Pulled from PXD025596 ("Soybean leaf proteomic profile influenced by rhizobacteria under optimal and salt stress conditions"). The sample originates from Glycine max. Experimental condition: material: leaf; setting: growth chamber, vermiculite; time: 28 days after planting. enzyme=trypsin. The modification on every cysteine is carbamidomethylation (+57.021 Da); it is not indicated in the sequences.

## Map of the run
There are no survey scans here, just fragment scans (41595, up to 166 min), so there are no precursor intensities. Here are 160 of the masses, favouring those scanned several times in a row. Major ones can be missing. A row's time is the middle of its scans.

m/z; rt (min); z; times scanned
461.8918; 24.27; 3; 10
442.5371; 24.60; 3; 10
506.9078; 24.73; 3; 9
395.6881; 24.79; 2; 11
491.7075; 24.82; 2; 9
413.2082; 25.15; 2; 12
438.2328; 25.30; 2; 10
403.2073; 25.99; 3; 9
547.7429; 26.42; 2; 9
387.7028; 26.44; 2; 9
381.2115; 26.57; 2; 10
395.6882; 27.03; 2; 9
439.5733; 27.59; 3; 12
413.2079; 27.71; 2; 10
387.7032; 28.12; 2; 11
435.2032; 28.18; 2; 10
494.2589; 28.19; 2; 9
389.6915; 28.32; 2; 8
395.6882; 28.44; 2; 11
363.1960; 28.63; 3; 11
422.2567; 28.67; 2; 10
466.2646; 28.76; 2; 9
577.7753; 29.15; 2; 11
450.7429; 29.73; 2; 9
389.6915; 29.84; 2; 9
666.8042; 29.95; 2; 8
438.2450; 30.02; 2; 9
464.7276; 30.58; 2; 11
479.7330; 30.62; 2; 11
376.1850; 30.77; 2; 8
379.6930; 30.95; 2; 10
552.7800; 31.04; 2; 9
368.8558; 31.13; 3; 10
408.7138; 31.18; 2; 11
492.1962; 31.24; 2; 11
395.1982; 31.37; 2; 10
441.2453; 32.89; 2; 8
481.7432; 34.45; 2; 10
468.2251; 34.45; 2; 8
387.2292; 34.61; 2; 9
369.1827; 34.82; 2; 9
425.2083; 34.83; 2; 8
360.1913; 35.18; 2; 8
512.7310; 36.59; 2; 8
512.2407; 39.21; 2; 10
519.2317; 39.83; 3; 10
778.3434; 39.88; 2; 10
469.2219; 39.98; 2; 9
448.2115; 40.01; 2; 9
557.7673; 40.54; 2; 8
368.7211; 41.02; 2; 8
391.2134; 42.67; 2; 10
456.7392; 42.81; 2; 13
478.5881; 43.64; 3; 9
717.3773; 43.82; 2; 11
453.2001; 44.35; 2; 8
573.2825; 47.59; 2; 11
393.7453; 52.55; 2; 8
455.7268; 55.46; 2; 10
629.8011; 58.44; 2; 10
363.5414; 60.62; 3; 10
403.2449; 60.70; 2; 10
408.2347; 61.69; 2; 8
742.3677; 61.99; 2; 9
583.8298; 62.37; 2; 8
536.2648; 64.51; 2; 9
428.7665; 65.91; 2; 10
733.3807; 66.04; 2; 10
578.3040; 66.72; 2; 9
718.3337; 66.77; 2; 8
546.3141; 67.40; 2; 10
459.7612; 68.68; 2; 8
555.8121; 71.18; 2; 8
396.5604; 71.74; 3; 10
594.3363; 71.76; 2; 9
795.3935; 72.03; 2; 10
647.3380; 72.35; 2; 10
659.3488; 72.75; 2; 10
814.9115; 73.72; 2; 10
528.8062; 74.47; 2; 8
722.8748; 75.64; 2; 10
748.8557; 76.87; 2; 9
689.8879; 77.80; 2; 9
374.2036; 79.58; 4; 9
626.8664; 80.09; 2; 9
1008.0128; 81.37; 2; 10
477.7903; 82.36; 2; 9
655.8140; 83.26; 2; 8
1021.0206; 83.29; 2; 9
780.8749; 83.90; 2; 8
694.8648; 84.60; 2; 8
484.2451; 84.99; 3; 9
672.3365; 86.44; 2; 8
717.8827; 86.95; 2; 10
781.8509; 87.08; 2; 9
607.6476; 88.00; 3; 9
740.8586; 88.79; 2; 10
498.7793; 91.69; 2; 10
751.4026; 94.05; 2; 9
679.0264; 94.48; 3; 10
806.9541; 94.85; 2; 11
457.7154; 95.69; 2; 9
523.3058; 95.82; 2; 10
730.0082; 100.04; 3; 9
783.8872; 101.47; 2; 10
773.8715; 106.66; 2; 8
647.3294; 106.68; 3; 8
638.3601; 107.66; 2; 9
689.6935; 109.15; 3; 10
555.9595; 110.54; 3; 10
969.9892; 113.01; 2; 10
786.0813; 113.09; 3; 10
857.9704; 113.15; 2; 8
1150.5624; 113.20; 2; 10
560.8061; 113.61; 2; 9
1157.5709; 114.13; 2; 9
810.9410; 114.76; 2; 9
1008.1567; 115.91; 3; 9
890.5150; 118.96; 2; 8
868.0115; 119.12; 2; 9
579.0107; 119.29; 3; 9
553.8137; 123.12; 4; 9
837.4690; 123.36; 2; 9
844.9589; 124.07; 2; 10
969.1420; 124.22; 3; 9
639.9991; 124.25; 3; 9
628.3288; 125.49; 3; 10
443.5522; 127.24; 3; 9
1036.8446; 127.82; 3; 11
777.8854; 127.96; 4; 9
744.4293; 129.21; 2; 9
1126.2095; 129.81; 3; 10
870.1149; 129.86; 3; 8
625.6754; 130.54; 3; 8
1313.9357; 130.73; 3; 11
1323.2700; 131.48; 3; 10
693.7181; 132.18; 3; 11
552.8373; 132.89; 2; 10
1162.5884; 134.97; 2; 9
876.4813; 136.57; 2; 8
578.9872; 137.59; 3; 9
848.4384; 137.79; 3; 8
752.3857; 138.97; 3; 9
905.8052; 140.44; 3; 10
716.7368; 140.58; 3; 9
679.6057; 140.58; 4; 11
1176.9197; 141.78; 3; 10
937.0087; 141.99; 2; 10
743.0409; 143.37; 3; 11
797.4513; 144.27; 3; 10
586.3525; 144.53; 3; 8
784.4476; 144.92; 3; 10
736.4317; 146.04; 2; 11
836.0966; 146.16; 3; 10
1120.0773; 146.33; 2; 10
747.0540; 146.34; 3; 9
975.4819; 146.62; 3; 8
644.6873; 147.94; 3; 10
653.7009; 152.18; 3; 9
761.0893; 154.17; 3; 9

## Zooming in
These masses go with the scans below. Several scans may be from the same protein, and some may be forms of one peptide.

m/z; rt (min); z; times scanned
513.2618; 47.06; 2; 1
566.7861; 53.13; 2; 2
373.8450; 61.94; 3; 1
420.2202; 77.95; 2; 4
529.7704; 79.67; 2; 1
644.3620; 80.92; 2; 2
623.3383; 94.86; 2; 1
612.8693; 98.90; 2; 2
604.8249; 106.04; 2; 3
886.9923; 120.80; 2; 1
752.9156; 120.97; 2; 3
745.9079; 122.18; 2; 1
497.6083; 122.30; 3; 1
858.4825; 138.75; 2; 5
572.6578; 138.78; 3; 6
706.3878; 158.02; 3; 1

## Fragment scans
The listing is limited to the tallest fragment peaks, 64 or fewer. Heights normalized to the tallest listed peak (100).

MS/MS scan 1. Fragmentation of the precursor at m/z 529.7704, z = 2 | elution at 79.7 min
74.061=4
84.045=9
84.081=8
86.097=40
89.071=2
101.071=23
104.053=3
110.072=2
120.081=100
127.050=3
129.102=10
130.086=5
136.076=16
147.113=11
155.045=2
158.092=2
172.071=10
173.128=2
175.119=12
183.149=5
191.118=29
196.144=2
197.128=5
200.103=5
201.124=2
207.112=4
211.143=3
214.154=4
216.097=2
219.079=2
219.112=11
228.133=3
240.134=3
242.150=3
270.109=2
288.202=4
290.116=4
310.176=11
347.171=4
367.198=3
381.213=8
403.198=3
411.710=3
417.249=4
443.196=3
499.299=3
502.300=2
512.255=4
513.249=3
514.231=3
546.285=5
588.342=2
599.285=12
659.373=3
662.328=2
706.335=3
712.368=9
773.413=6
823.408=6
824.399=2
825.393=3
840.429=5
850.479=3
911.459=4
Annotated peaks:
84.045  imm(Q-NH3)
84.081  imm(K-NH3)
86.097  imm(L/I)
101.071  imm(Q)
104.053  imm(M)
120.081  imm(F)
129.102  y1-H2O+
130.086  y1-NH3+
136.076  imm(Y)
147.113  y1+
173.128  internal-LS-CO
191.118  a2+
200.103  internal-AQ
201.124  internal-LS
214.154  internal-QL-CO
219.079  internal-SM
219.112  b2+
242.150  internal-QL
290.116  internal-SMA
310.176  y2+
347.171  b3+
381.213  y3+
403.198  internal-LSMA
411.710  y7-H2O++
512.255  y4+
599.285  y5+
712.368  y6+
823.408  y7-NH3+
840.429  y7+
911.459  y8+
Ranked matches: {"FAQLSMAYK": "firm, 99%"}

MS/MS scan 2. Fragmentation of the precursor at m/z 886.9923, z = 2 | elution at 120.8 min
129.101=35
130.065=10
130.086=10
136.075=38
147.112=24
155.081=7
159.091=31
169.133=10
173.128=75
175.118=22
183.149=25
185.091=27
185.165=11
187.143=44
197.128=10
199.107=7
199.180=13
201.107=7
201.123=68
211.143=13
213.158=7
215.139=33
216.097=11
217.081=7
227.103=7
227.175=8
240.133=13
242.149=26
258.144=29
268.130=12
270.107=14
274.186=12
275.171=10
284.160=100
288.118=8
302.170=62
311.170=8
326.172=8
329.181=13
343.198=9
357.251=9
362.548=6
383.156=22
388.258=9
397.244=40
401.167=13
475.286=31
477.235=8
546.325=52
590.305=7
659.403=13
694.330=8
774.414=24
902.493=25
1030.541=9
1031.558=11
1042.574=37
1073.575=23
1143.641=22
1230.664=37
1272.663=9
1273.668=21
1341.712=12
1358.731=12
Annotated peaks:
129.101  y1-H2O+
130.086  y1-NH3+
147.112  y1+
173.128  a2+
187.143  internal-IT-CO
197.128  internal-IT-H2O
201.123  b2+
215.139  internal-IT
216.097  internal-QS
242.149  internal-IQ
258.144  y2-NH3+
275.171  y2+
284.160  b3-H2O+
302.170  b3+
311.170  internal-IQS-H2O
329.181  internal-IQS
343.198  internal-TIQ
388.258  y3+
397.244  b4-H2O+
475.286  y4+
546.325  y5+
659.403  y6+
902.493  y8+
1030.541  y9+
1143.641  y10+
1230.664  y11+
1341.712  y12-NH3+
1358.731  y12+
Ranked matches: {"SITIQSLQNEIASLQK": "firm, 99%"}

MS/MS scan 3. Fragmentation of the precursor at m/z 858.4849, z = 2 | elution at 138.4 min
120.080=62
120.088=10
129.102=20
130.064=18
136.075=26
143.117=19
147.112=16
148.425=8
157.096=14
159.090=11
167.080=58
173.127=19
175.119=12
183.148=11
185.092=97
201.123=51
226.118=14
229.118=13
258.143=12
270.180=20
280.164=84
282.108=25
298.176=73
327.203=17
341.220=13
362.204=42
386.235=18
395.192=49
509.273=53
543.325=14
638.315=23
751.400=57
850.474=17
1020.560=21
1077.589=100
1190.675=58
Annotated peaks:
120.080  imm(F)
129.102  y1-H2O+
147.112  y1+
157.096  internal-PS-CO
167.080  internal-PS-H2O
185.092  internal-PS
201.123  a2+
229.118  b2+
258.143  y2-NH3+
270.180  internal-GLV
298.176  a3+
327.203  internal-GGLV
341.220  internal-ILGG
362.204  y3+
395.192  b4-H2O+
509.273  y4+
638.315  y5+
751.400  y6+
850.474  y7+
1020.560  y9+
1077.589  y10+
1190.675  y11+
Ranked matches: {"IDPSILGGLVLEFSQK": "firm, 99%"}

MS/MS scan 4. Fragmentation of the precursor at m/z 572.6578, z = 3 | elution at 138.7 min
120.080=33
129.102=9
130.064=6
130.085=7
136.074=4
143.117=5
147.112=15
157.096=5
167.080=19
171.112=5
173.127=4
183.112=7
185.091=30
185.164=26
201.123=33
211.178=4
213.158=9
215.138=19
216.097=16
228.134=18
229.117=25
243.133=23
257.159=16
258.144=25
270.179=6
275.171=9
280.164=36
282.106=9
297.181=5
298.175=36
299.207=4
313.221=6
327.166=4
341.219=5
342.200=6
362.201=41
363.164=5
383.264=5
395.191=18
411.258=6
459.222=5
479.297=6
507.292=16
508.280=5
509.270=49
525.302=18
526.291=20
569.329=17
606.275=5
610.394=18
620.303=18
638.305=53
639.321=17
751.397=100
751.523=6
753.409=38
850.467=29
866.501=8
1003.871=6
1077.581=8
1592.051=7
Same neutral mass as scan 3, in a different charge state and at about the same time. The peaks in common include scan 3's b2+, y1+, y3+, y4+, y5+, y6+, y7+ and y10+.
Annotated peaks:
120.080  imm(F)
129.102  y1-H2O+
130.085  y1-NH3+
143.117  internal-LG-CO
147.112  y1+
157.096  internal-PS-CO
167.080  internal-PS-H2O
171.112  internal-LG
185.091  internal-PS
185.164  internal-LV-CO
201.123  a2+
213.158  internal-LV
215.138  internal-LE-CO
216.097  internal-SQ
228.134  internal-LGG
229.117  b2+
243.133  internal-LE
257.159  y2-H2O+
258.144  y2-NH3+
270.179  internal-GLV
275.171  y2+
298.175  a3+
341.219  internal-ILGG
342.200  internal-VLE
362.201  y3+
363.164  internal-FSQ
383.264  internal-GLVL
395.191  b4-H2O+
411.258  internal-PSIL
508.280  b5-H2O+
509.270  y4+
525.302  internal-PSILGG
526.291  b5+
620.303  y5-H2O+
638.305  y5+
751.397  y6+
753.409  b8+
850.467  y7+
866.501  b9+
1077.581  y10+
Ranked matches: {"IDPSILGGLVLEFSQK": "firm, 99%"}

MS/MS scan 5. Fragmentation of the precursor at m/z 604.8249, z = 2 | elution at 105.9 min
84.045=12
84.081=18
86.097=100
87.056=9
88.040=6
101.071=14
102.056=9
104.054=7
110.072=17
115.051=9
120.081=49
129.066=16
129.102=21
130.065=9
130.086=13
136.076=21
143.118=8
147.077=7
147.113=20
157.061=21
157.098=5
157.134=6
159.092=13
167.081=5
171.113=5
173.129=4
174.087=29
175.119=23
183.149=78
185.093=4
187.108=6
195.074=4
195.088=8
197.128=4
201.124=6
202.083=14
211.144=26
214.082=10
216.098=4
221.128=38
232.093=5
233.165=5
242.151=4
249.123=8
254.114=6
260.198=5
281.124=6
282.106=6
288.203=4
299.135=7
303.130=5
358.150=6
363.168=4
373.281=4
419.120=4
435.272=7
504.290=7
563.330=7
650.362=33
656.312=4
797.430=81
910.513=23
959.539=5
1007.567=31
Annotated peaks:
84.045  imm(Q-NH3)
86.097  imm(L/I)
87.056  a1+
101.071  imm(Q)
120.081  imm(F)
157.098  internal-SP-CO
167.081  internal-SP-H2O
174.087  a2+
175.119  y1+
183.149  internal-PI-CO
185.093  internal-SP
202.083  b2+
211.144  internal-PI
216.098  internal-SQ
281.124  b3-H2O+
282.106  b3-NH3+
288.203  y2+
299.135  b3+
363.168  internal-FSQ
435.272  y3+
504.290  y8++
563.330  y4+
650.362  y5+
797.430  y6+
910.513  y7+
1007.567  y8+
Ranked matches: {"NSPIFSQFIR": "firm, 99%"}

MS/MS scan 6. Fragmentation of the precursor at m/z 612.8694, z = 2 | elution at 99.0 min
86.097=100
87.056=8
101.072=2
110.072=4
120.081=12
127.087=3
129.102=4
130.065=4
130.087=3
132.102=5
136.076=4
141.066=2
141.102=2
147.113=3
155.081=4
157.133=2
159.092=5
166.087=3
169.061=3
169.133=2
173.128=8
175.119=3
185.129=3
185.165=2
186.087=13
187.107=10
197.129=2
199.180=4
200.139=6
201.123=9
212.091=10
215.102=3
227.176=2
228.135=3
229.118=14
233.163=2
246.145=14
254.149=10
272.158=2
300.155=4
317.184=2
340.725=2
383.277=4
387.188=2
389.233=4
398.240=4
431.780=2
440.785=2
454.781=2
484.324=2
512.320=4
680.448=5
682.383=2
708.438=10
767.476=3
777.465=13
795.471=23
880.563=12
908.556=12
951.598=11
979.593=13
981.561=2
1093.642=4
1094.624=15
Annotated peaks:
86.097  imm(L/I)
87.056  imm(N)
132.102  y1+
157.133  internal-IA-CO
169.133  internal-PV-CO
173.128  internal-SI-CO
185.129  internal-IA
186.087  internal-AN
187.107  internal-VS
197.129  internal-PV
199.180  a2+
201.123  internal-SI
227.176  b2+
228.135  y2-H2O+
229.118  y2-NH3+
246.145  y2+
254.149  internal-SIA-H2O
272.158  internal-SIA
300.155  y3-NH3+
317.184  y3+
383.277  b3+
389.233  b7-H2O++
398.240  b7++
454.781  b8++
484.324  a4+
512.320  b4+
680.448  a6+
708.438  b6+
767.476  a7+
777.465  b7-H2O+
795.471  b7+
880.563  a8+
908.556  b8+
951.598  a9+
979.593  b9+
1093.642  b10+
1094.624  y10-NH3+
Ranked matches: {"ILREPVSIANI": "firm, 99%"}

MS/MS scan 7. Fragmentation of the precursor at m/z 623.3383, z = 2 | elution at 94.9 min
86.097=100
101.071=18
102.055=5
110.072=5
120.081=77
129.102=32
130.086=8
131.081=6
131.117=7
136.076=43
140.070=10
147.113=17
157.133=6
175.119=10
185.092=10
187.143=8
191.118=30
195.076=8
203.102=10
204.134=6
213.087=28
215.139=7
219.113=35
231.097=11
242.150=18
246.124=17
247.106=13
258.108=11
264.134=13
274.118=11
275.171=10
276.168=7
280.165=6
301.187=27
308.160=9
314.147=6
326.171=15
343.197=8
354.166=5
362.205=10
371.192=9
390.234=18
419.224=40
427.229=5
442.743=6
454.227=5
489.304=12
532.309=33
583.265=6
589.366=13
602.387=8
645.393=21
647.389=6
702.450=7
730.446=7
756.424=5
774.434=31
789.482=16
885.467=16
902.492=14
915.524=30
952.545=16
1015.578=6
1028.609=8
Annotated peaks:
86.097  imm(L/I)
101.071  imm(Q)
102.055  a1+
129.102  y1-H2O+
130.086  y1-NH3+
147.113  y1+
203.102  a2+
213.087  b2-H2O+
231.097  b2+
275.171  y3+
326.171  b3-H2O+
343.197  internal-TLQ
362.205  y4+
371.192  internal-LQE
419.224  y5+
442.743  y9-H2O++
454.227  b4-H2O+
532.309  y6+
645.393  y7+
756.424  y8-H2O+
774.434  y8+
885.467  y9-NH3+
902.492  y9+
1015.578  y10+
Ranked matches: {"ETLQEIIGSGAK": "firm, 99%"}
Likely interfering peptide: FAIGQQLVGSVK (2+), giving b2+ 219.113, y4+ 390.234, y5+ 489.304, y6+ 602.387, y7+ 730.446, y9+ 915.524, y10+ 1028.609

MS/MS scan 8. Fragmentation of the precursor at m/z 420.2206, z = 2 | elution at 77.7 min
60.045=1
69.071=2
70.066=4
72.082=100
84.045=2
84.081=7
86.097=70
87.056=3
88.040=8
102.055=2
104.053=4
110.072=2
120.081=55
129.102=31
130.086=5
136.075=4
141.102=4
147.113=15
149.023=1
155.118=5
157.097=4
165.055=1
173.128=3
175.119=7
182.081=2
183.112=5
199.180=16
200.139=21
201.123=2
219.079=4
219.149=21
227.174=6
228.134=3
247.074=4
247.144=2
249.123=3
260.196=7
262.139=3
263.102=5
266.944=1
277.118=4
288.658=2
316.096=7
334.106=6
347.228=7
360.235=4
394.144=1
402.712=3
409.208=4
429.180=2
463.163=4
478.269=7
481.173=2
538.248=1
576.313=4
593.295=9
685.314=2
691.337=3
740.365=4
Annotated peaks:
60.045  imm(S)
72.082  imm(V)
84.081  imm(K-NH3)
86.097  imm(L/I)
88.040  imm(D)
104.053  imm(M)
120.081  imm(F)
129.102  y1-H2O+
130.086  y1-NH3+
147.113  y1+
173.128  internal-SI-CO
183.112  internal-SI-H2O
201.123  internal-SI
219.079  internal-MS
219.149  a2+
247.074  internal-DM
247.144  b2+
260.196  y2+
263.102  internal-FD
316.096  internal-DMS-H2O
334.106  internal-DMS
347.228  y3+
394.144  internal-FDM
478.269  y4+
481.173  internal-FDMS
593.295  y5+
740.365  y6+
Ranked matches: {"VFDMSIK": "firm, 99%"}

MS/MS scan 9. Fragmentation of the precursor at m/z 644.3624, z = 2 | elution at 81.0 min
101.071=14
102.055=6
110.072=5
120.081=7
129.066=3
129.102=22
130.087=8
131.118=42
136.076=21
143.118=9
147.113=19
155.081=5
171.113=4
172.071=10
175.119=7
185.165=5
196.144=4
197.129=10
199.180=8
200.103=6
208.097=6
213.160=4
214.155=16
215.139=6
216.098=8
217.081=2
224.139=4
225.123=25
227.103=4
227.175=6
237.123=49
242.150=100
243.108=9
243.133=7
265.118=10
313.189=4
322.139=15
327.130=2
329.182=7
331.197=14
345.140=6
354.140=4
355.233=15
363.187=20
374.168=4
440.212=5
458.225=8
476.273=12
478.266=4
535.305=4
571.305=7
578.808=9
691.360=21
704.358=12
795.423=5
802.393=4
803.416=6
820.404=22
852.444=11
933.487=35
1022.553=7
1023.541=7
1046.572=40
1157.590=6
Annotated peaks:
101.071  imm(Q)
102.055  imm(E)
129.102  y1-H2O+
130.087  y1-NH3+
147.113  y1+
199.180  internal-IL-CO
214.155  a2+
215.139  internal-LE-CO
216.098  internal-SQ
217.081  internal-ES
224.139  b2-H2O+
225.123  b2-NH3+
227.175  internal-IL
242.150  b2+
243.133  internal-LE
327.130  internal-ESQ-H2O
329.182  internal-SQI
345.140  internal-ESQ
355.233  b3+
363.187  y3+
458.225  internal-LESQ
476.273  y4+
578.808  y10-H2O++
691.360  y6+
795.423  b7-NH3+
802.393  y7-H2O+
820.404  y7+
933.487  y8+
1046.572  y9+
Ranked matches: {"IQILESQISEK": "firm, 99%"}

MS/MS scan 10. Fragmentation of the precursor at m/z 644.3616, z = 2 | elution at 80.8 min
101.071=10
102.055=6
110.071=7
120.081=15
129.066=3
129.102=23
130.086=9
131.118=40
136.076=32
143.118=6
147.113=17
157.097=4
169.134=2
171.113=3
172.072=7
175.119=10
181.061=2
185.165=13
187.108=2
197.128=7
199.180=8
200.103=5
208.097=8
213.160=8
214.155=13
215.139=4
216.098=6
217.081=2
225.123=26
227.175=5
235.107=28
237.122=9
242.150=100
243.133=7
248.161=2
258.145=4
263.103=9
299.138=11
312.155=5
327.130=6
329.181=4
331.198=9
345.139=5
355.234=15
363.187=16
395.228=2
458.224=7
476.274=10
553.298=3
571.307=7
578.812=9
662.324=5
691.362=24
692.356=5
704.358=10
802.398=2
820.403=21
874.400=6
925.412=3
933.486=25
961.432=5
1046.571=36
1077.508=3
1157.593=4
Same precursor as scan 9 and at about the same time. The peaks in common include that scan's b3+, y1+, y3+, y4+, y6+, y7+, y8+ and y9+.
Annotated peaks:
101.071  imm(Q)
102.055  imm(E)
129.102  y1-H2O+
130.086  y1-NH3+
147.113  y1+
199.180  internal-IL-CO
214.155  a2+
215.139  internal-LE-CO
216.098  internal-SQ
217.081  internal-ES
225.123  b2-NH3+
227.175  internal-IL
242.150  b2+
243.133  internal-LE
258.145  y2-H2O+
327.130  internal-ESQ-H2O
329.181  internal-SQI
345.139  internal-ESQ
355.234  b3+
363.187  y3+
458.224  internal-LESQ
476.274  y4+
578.812  y10-H2O++
691.362  y6+
802.398  y7-H2O+
820.403  y7+
933.486  y8+
1046.571  y9+
1157.593  y10-NH3+
Ranked matches: {"IQILESQISEK": "firm, 99%"}

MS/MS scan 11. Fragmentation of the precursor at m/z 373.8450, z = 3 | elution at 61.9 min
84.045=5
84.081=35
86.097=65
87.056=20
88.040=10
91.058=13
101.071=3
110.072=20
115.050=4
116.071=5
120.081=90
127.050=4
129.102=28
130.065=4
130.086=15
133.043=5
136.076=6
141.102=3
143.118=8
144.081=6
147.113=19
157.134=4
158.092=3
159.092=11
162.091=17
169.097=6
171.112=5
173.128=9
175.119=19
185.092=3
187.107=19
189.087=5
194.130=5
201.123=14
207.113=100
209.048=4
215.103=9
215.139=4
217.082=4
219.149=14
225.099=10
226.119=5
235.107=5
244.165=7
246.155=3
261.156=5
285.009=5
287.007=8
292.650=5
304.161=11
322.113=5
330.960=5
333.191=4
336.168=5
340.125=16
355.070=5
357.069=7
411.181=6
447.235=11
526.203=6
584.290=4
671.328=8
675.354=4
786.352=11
Annotated peaks:
84.081  imm(K-NH3)
87.056  imm(N)
88.040  imm(D)
110.072  imm(H)
120.081  imm(F)
129.102  y1-H2O+
130.086  y1-NH3+
147.113  y1+
159.092  imm(W)
207.113  a2+
235.107  b2+
261.156  y2+
292.650  y4++
322.113  internal-DSH-H2O
336.168  y5++
340.125  internal-DSH
447.235  y3+
526.203  internal-DSHW
584.290  y4+
671.328  y5+
786.352  y6+
Ranked matches: {"SFVDSHWNK": "firm, 99%"}

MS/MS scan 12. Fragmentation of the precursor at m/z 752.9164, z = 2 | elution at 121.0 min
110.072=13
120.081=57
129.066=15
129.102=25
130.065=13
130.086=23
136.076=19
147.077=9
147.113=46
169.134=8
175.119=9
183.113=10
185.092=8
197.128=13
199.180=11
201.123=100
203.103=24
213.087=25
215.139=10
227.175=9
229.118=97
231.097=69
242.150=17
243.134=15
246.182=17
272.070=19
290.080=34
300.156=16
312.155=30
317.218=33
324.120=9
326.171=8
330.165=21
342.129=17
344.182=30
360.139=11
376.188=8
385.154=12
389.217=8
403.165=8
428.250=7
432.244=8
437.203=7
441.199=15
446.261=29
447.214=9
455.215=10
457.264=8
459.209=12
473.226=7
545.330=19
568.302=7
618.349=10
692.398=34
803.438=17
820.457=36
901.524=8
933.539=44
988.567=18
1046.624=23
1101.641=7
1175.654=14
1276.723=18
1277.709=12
Annotated peaks:
120.081  imm(F)
129.102  y1-H2O+
130.086  y1-NH3+
147.113  y1+
199.180  internal-LL-CO
201.123  a2+
203.103  internal-ET-CO
213.087  internal-ET-H2O
215.139  internal-EL-CO
227.175  internal-LL
229.118  b2+
231.097  internal-ET
242.150  internal-LQ
243.134  internal-EL
246.182  y2+
300.156  internal-VEA
312.155  b3-H2O+
317.218  y3+
326.171  internal-TEL-H2O
330.165  b3+
342.129  internal-ETE-H2O
344.182  internal-TEL
360.139  internal-ETE
376.188  internal-FVE
389.217  internal-LQF
428.250  y4-H2O+
441.199  b4-H2O+
446.261  y4+
457.264  internal-TELL
459.209  b4+
473.226  internal-ETEL
545.330  y5+
692.398  y6+
820.457  y7+
933.539  y8+
1046.624  y9+
1276.723  y11+
Ranked matches: {"VETELLQFVEAVK": "firm, 99%"}

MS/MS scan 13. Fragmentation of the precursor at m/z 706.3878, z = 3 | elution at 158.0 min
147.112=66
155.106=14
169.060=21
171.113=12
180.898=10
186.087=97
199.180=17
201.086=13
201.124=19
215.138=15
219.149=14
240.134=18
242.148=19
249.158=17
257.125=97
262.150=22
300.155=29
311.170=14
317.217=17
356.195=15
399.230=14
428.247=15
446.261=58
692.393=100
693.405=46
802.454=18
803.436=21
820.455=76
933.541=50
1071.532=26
Against scan 12, the neutral mass is about 612.32 Da heavier. Recurring here: scan 12's y1+, y3+, y4+, y6+, y7+ and y8+. Shifted by that mass: that scan's b4+ to 1071.532 (b10+ here).
Annotated peaks:
147.112  y1+
169.060  b2-NH3+
171.113  internal-AV
186.087  b2+
201.086  internal-EA
242.148  internal-LQ
257.125  b3+
300.155  internal-AVE
317.217  y3+
356.195  b4+
428.247  y4-H2O+
446.261  y4+
692.393  y6+
803.436  y7-NH3+
820.455  y7+
933.541  y8+
1071.532  b10+
Ranked matches: {"ANAVEKVETELLQFVEAVK": "firm, 99%"}

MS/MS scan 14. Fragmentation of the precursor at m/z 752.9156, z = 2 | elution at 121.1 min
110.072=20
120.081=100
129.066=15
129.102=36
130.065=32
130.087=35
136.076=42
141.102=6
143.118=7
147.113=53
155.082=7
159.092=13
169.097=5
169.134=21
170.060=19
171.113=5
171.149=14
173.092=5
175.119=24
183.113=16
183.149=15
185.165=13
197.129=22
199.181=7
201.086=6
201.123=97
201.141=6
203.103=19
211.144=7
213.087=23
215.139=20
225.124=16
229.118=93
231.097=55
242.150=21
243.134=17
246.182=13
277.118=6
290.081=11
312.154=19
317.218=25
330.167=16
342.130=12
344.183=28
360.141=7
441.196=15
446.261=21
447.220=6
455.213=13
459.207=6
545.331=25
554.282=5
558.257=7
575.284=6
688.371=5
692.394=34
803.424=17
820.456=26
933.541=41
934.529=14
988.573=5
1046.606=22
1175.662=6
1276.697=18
The same precursor as scan 12 and at about the same time. Recurring here: that scan's y2+, y3+, y4+, y5+, y6+, y7+, y8+ and y11+.
Annotated peaks:
120.081  imm(F)
129.102  y1-H2O+
130.087  y1-NH3+
143.118  internal-AV-CO
147.113  y1+
171.113  internal-AV
173.092  internal-EA-CO
201.086  internal-EA
201.123  a2+
203.103  internal-ET-CO
213.087  internal-ET-H2O
215.139  internal-EL-CO
225.124  internal-EL-H2O
229.118  b2+
231.097  internal-ET
242.150  internal-LQ
243.134  internal-EL
246.182  y2+
312.154  b3-H2O+
317.218  y3+
330.167  b3+
342.130  internal-ETE-H2O
344.183  internal-TEL
360.141  internal-ETE
441.196  b4-H2O+
446.261  y4+
447.220  internal-FVEA
459.207  b4+
545.331  y5+
554.282  b5-H2O+
692.394  y6+
803.424  y7-NH3+
820.456  y7+
933.541  y8+
1175.662  y10+
1276.697  y11+
Ranked matches: {"VETELLQFVEAVK": "firm, 99%"}

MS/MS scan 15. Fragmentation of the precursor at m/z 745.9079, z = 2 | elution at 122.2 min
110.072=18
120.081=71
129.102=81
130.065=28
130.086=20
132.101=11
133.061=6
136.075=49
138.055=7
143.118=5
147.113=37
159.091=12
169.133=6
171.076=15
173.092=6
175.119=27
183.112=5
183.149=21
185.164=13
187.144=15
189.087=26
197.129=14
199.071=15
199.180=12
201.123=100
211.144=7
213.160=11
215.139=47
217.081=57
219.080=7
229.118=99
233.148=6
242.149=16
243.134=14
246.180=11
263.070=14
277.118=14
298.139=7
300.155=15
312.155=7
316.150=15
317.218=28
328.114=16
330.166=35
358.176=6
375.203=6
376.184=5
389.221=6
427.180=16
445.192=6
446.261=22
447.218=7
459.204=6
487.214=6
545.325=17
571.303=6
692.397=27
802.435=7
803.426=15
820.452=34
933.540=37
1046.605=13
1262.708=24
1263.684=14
Annotated peaks:
120.081  imm(F)
129.102  y1-H2O+
130.086  y1-NH3+
147.113  y1+
189.087  internal-ES-CO
199.071  internal-ES-H2O
201.123  a2+
215.139  internal-EL-CO
217.081  internal-ES
229.118  b2+
242.149  internal-LQ
243.134  internal-EL
246.180  y2+
298.139  b3-H2O+
300.155  internal-VEA
312.155  internal-SEL-H2O
316.150  b3+
317.218  y3+
330.166  internal-SEL
358.176  internal-FVE-H2O
375.203  internal-QFV
376.184  internal-FVE
389.221  internal-LQF
427.180  b4-H2O+
445.192  b4+
446.261  y4+
545.325  y5+
692.397  y6+
803.426  y7-NH3+
820.452  y7+
933.540  y8+
1262.708  y11+
Ranked matches: {"VESELLQFVEAVK": "firm, 99%"}

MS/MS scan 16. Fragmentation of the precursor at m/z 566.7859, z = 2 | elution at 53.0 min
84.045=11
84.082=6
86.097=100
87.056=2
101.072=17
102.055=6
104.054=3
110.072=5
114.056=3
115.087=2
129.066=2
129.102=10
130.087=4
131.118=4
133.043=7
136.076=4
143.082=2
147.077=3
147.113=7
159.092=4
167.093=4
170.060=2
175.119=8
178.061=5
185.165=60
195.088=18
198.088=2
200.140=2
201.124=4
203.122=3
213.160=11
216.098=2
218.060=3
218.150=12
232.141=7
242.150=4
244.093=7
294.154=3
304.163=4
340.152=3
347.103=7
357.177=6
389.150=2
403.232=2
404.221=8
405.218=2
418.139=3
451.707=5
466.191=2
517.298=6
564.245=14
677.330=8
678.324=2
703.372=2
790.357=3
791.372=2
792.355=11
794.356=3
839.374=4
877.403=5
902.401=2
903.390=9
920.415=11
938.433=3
Annotated peaks:
84.045  imm(E-H2O)
84.082  imm(K-NH3)
86.097  imm(L/I)
101.072  imm(Q)
102.055  imm(E)
129.102  y1-H2O+
130.087  y1-NH3+
133.043  imm(C(cam))
147.113  y1+
185.165  a2+
200.140  y2-H2O+
201.124  y2-NH3+
213.160  b2+
216.098  internal-QD-CO
218.060  internal-CG
218.150  y2+
242.150  internal-IQ
244.093  internal-QD
347.103  internal-CGE
357.177  internal-IQD
389.150  internal-DIC
418.139  internal-CGEA
451.707  y8-H2O++
564.245  y5+
677.330  y6+
792.355  y7+
902.401  y8-H2O+
903.390  y8-NH3+
920.415  y8+
Ranked matches: {"VIQDICGEAK": "firm, 99%"}

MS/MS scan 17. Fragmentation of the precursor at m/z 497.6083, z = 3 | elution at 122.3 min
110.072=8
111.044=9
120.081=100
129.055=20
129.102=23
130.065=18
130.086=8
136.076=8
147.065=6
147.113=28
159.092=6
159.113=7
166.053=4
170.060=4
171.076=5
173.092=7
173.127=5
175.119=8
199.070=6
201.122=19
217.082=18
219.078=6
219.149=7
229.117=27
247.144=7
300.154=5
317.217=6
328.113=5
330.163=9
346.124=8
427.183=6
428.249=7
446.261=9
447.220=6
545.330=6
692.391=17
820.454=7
Same neutral mass as scan 15, at another charge and at about the same time. Shared peaks include that scan's b2+, y1+, y3+, y4+, y5+, y6+ and y7+.
Annotated peaks:
120.081  imm(F)
129.102  y1-H2O+
130.086  y1-NH3+
147.113  y1+
159.113  y3++
199.070  internal-ES-H2O
201.122  a2+
217.082  internal-ES
219.149  internal-FV-CO
229.117  b2+
247.144  internal-FV
300.154  internal-VEA
317.217  y3+
328.113  internal-ESE-H2O
330.163  internal-SEL
346.124  internal-ESE
427.183  b4-H2O+
428.249  y4-H2O+
446.261  y4+
447.220  internal-FVEA
545.330  y5+
692.391  y6+
820.454  y7+
Ranked matches: {"VESELLQFVEAVK": "firm, 99%"}

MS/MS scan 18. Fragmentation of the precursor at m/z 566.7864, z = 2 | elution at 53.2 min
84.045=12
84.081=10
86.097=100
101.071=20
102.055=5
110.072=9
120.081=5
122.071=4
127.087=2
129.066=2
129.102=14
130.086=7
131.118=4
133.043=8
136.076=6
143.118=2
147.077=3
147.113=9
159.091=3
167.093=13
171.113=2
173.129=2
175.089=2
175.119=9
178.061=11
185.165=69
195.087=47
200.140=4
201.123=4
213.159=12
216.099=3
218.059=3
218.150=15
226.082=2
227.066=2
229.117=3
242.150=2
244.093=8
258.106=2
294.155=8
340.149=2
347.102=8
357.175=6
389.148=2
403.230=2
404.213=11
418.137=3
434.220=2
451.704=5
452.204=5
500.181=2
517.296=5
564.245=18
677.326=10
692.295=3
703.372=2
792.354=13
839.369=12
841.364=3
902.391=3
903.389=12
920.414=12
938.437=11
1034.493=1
Same precursor as scan 16 and at about the same time. Recurring here: scan 16's b2+, y1+, y2+, y5+, y6+, y7+ and y8+.
Annotated peaks:
84.045  imm(E-H2O)
84.081  imm(K-NH3)
86.097  imm(L/I)
101.071  imm(Q)
102.055  imm(E)
129.102  y1-H2O+
130.086  y1-NH3+
133.043  imm(C(cam))
147.113  y1+
185.165  a2+
200.140  y2-H2O+
201.123  y2-NH3+
213.159  b2+
216.099  internal-QD-CO
218.059  internal-CG
218.150  y2+
229.117  internal-DI
242.150  internal-IQ
244.093  internal-QD
258.106  internal-GEA
347.102  internal-CGE
357.175  internal-IQD
389.148  internal-DIC
404.213  y4+
418.137  internal-CGEA
451.704  y8-H2O++
452.204  y8-H2O++ isotope
564.245  y5+
677.326  y6+
792.354  y7+
903.389  y8-NH3+
920.414  y8+
Ranked matches: {"VIQDICGEAK": "firm, 99%"}

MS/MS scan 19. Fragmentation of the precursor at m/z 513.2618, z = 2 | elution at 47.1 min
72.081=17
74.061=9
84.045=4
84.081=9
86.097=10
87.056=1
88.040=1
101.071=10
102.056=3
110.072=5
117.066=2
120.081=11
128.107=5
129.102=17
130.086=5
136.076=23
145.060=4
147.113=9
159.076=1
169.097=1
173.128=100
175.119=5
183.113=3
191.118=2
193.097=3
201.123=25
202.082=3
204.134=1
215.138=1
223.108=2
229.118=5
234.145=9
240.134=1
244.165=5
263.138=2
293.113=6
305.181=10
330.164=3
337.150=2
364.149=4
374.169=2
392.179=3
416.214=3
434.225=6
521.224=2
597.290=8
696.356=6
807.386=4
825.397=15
Annotated peaks:
72.081  imm(V)
74.061  a1+
84.045  imm(E-H2O)
84.081  imm(K-NH3)
102.056  imm(E)
129.102  y1-H2O+
130.086  y1-NH3+
136.076  imm(Y)
147.113  y1+
159.076  internal-AS
173.128  a2+
183.113  b2-H2O+
201.123  b2+
229.118  internal-VE
234.145  y2+
263.138  internal-VY
293.113  internal-YE
305.181  y3+
330.164  b3+
364.149  internal-YEA
374.169  internal-EVY-H2O
392.179  internal-EVY
416.214  y4-H2O+
434.225  y4+
521.224  internal-EVYE
597.290  y5+
696.356  y6+
807.386  y7-H2O+
825.397  y7+
Ranked matches: {"TVEVYEASK": "firm, 99%"}

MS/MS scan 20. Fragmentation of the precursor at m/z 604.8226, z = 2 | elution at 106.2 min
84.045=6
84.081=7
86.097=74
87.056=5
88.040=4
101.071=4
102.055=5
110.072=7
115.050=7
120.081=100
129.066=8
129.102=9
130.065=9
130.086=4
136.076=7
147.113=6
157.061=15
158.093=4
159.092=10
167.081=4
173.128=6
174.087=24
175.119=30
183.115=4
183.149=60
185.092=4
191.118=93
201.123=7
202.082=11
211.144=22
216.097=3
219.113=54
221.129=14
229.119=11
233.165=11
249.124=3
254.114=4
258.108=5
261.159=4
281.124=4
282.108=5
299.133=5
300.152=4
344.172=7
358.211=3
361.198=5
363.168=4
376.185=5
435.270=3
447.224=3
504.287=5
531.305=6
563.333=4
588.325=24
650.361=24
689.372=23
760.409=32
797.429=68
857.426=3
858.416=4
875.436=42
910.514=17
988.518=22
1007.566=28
Same precursor as scan 5 and at about the same time. Recurring here: that scan's y1+, y3+, y4+, y5+, y6+, y7+, y8+ and y8++.
Annotated peaks:
84.045  imm(Q-NH3)
86.097  imm(L/I)
87.056  a1+
101.071  imm(Q)
120.081  imm(F)
158.093  y1-NH3+
167.081  internal-SP-H2O
174.087  a2+
175.119  y1+
183.149  internal-PI-CO
185.092  internal-SP
202.082  b2+
211.144  internal-PI
216.097  internal-SQ
233.165  internal-IF-CO
261.159  internal-IF
281.124  b3-H2O+
282.108  b3-NH3+
299.133  b3+
358.211  internal-PIF
363.168  internal-FSQ
435.270  y3+
504.287  y8++
563.333  y4+
650.361  y5+
797.429  y6+
910.514  y7+
1007.566  y8+
Ranked matches: {"NSPIFSQFIR": "firm, 99%"}
Likely interfering peptide: AFLDATGGLWR (2+), giving b2+ 219.113, y2+ 361.198, b4+ 447.224, y4+ 531.305, y5+ 588.325, y6+ 689.372, y7+ 760.409, y8+ 875.436, y9+ 988.518

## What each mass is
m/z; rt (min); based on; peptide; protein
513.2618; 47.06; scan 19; TVEVYEASK; Uncharacterized protein (I1K974)
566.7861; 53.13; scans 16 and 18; VIQDICGEAK; ATP synthase subunit O, mitochondrial (I1MJN7)
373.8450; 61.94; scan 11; SFVDSHWNK; Uncharacterized protein (I1K974)
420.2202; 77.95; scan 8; VFDMSIK; ATP synthase subunit O, mitochondrial (I1MJN7)
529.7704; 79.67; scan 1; FAQLSMAYK; ATP synthase subunit O, mitochondrial (I1MJN7)
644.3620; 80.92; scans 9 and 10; IQILESQISEK; Uncharacterized protein (I1K974)
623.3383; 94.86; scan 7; ETLQEIIGSGAK; ATP synthase subunit O, mitochondrial (I1MJN7)
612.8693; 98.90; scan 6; ILREPVSIANI; ATP synthase subunit O, mitochondrial (I1MJN7)
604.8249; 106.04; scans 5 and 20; NSPIFSQFIR; ATP synthase subunit O, mitochondrial (I1MJN7)
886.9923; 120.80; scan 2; SITIQSLQNEIASLQK; Uncharacterized protein (I1K974)
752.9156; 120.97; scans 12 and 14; VETELLQFVEAVK; ATP synthase subunit O, mitochondrial (I1MJN7)
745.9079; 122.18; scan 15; VESELLQFVEAVK; a variant or close relative of ATP synthase subunit O, mitochondrial (I1MJN7)
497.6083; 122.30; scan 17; VESELLQFVEAVK; a variant or close relative of ATP synthase subunit O, mitochondrial (I1MJN7)
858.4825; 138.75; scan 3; IDPSILGGLVLEFSQK; ATP synthase subunit O, mitochondrial (I1MJN7)
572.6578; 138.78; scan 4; IDPSILGGLVLEFSQK; ATP synthase subunit O, mitochondrial (I1MJN7)
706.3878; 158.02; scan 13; ANAVEKVETELLQFVEAVK; ATP synthase subunit O, mitochondrial (I1MJN7)

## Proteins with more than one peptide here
- Scans 1, 3, 4, 5, 6, 7, 8, 12, 13, 14, 15, 16, 17, 18 and 20: 10 peptides of ATP synthase subunit O, mitochondrial (LOC100790990, I1MJN7) or of its close relatives.
- Scans 2, 9, 10, 11 and 19: 4 peptides of Uncharacterized protein (LOC100781922, I1K974). These scans cover residues 51-61, 83-98, 220-228 and 289-297 of its 446 residues.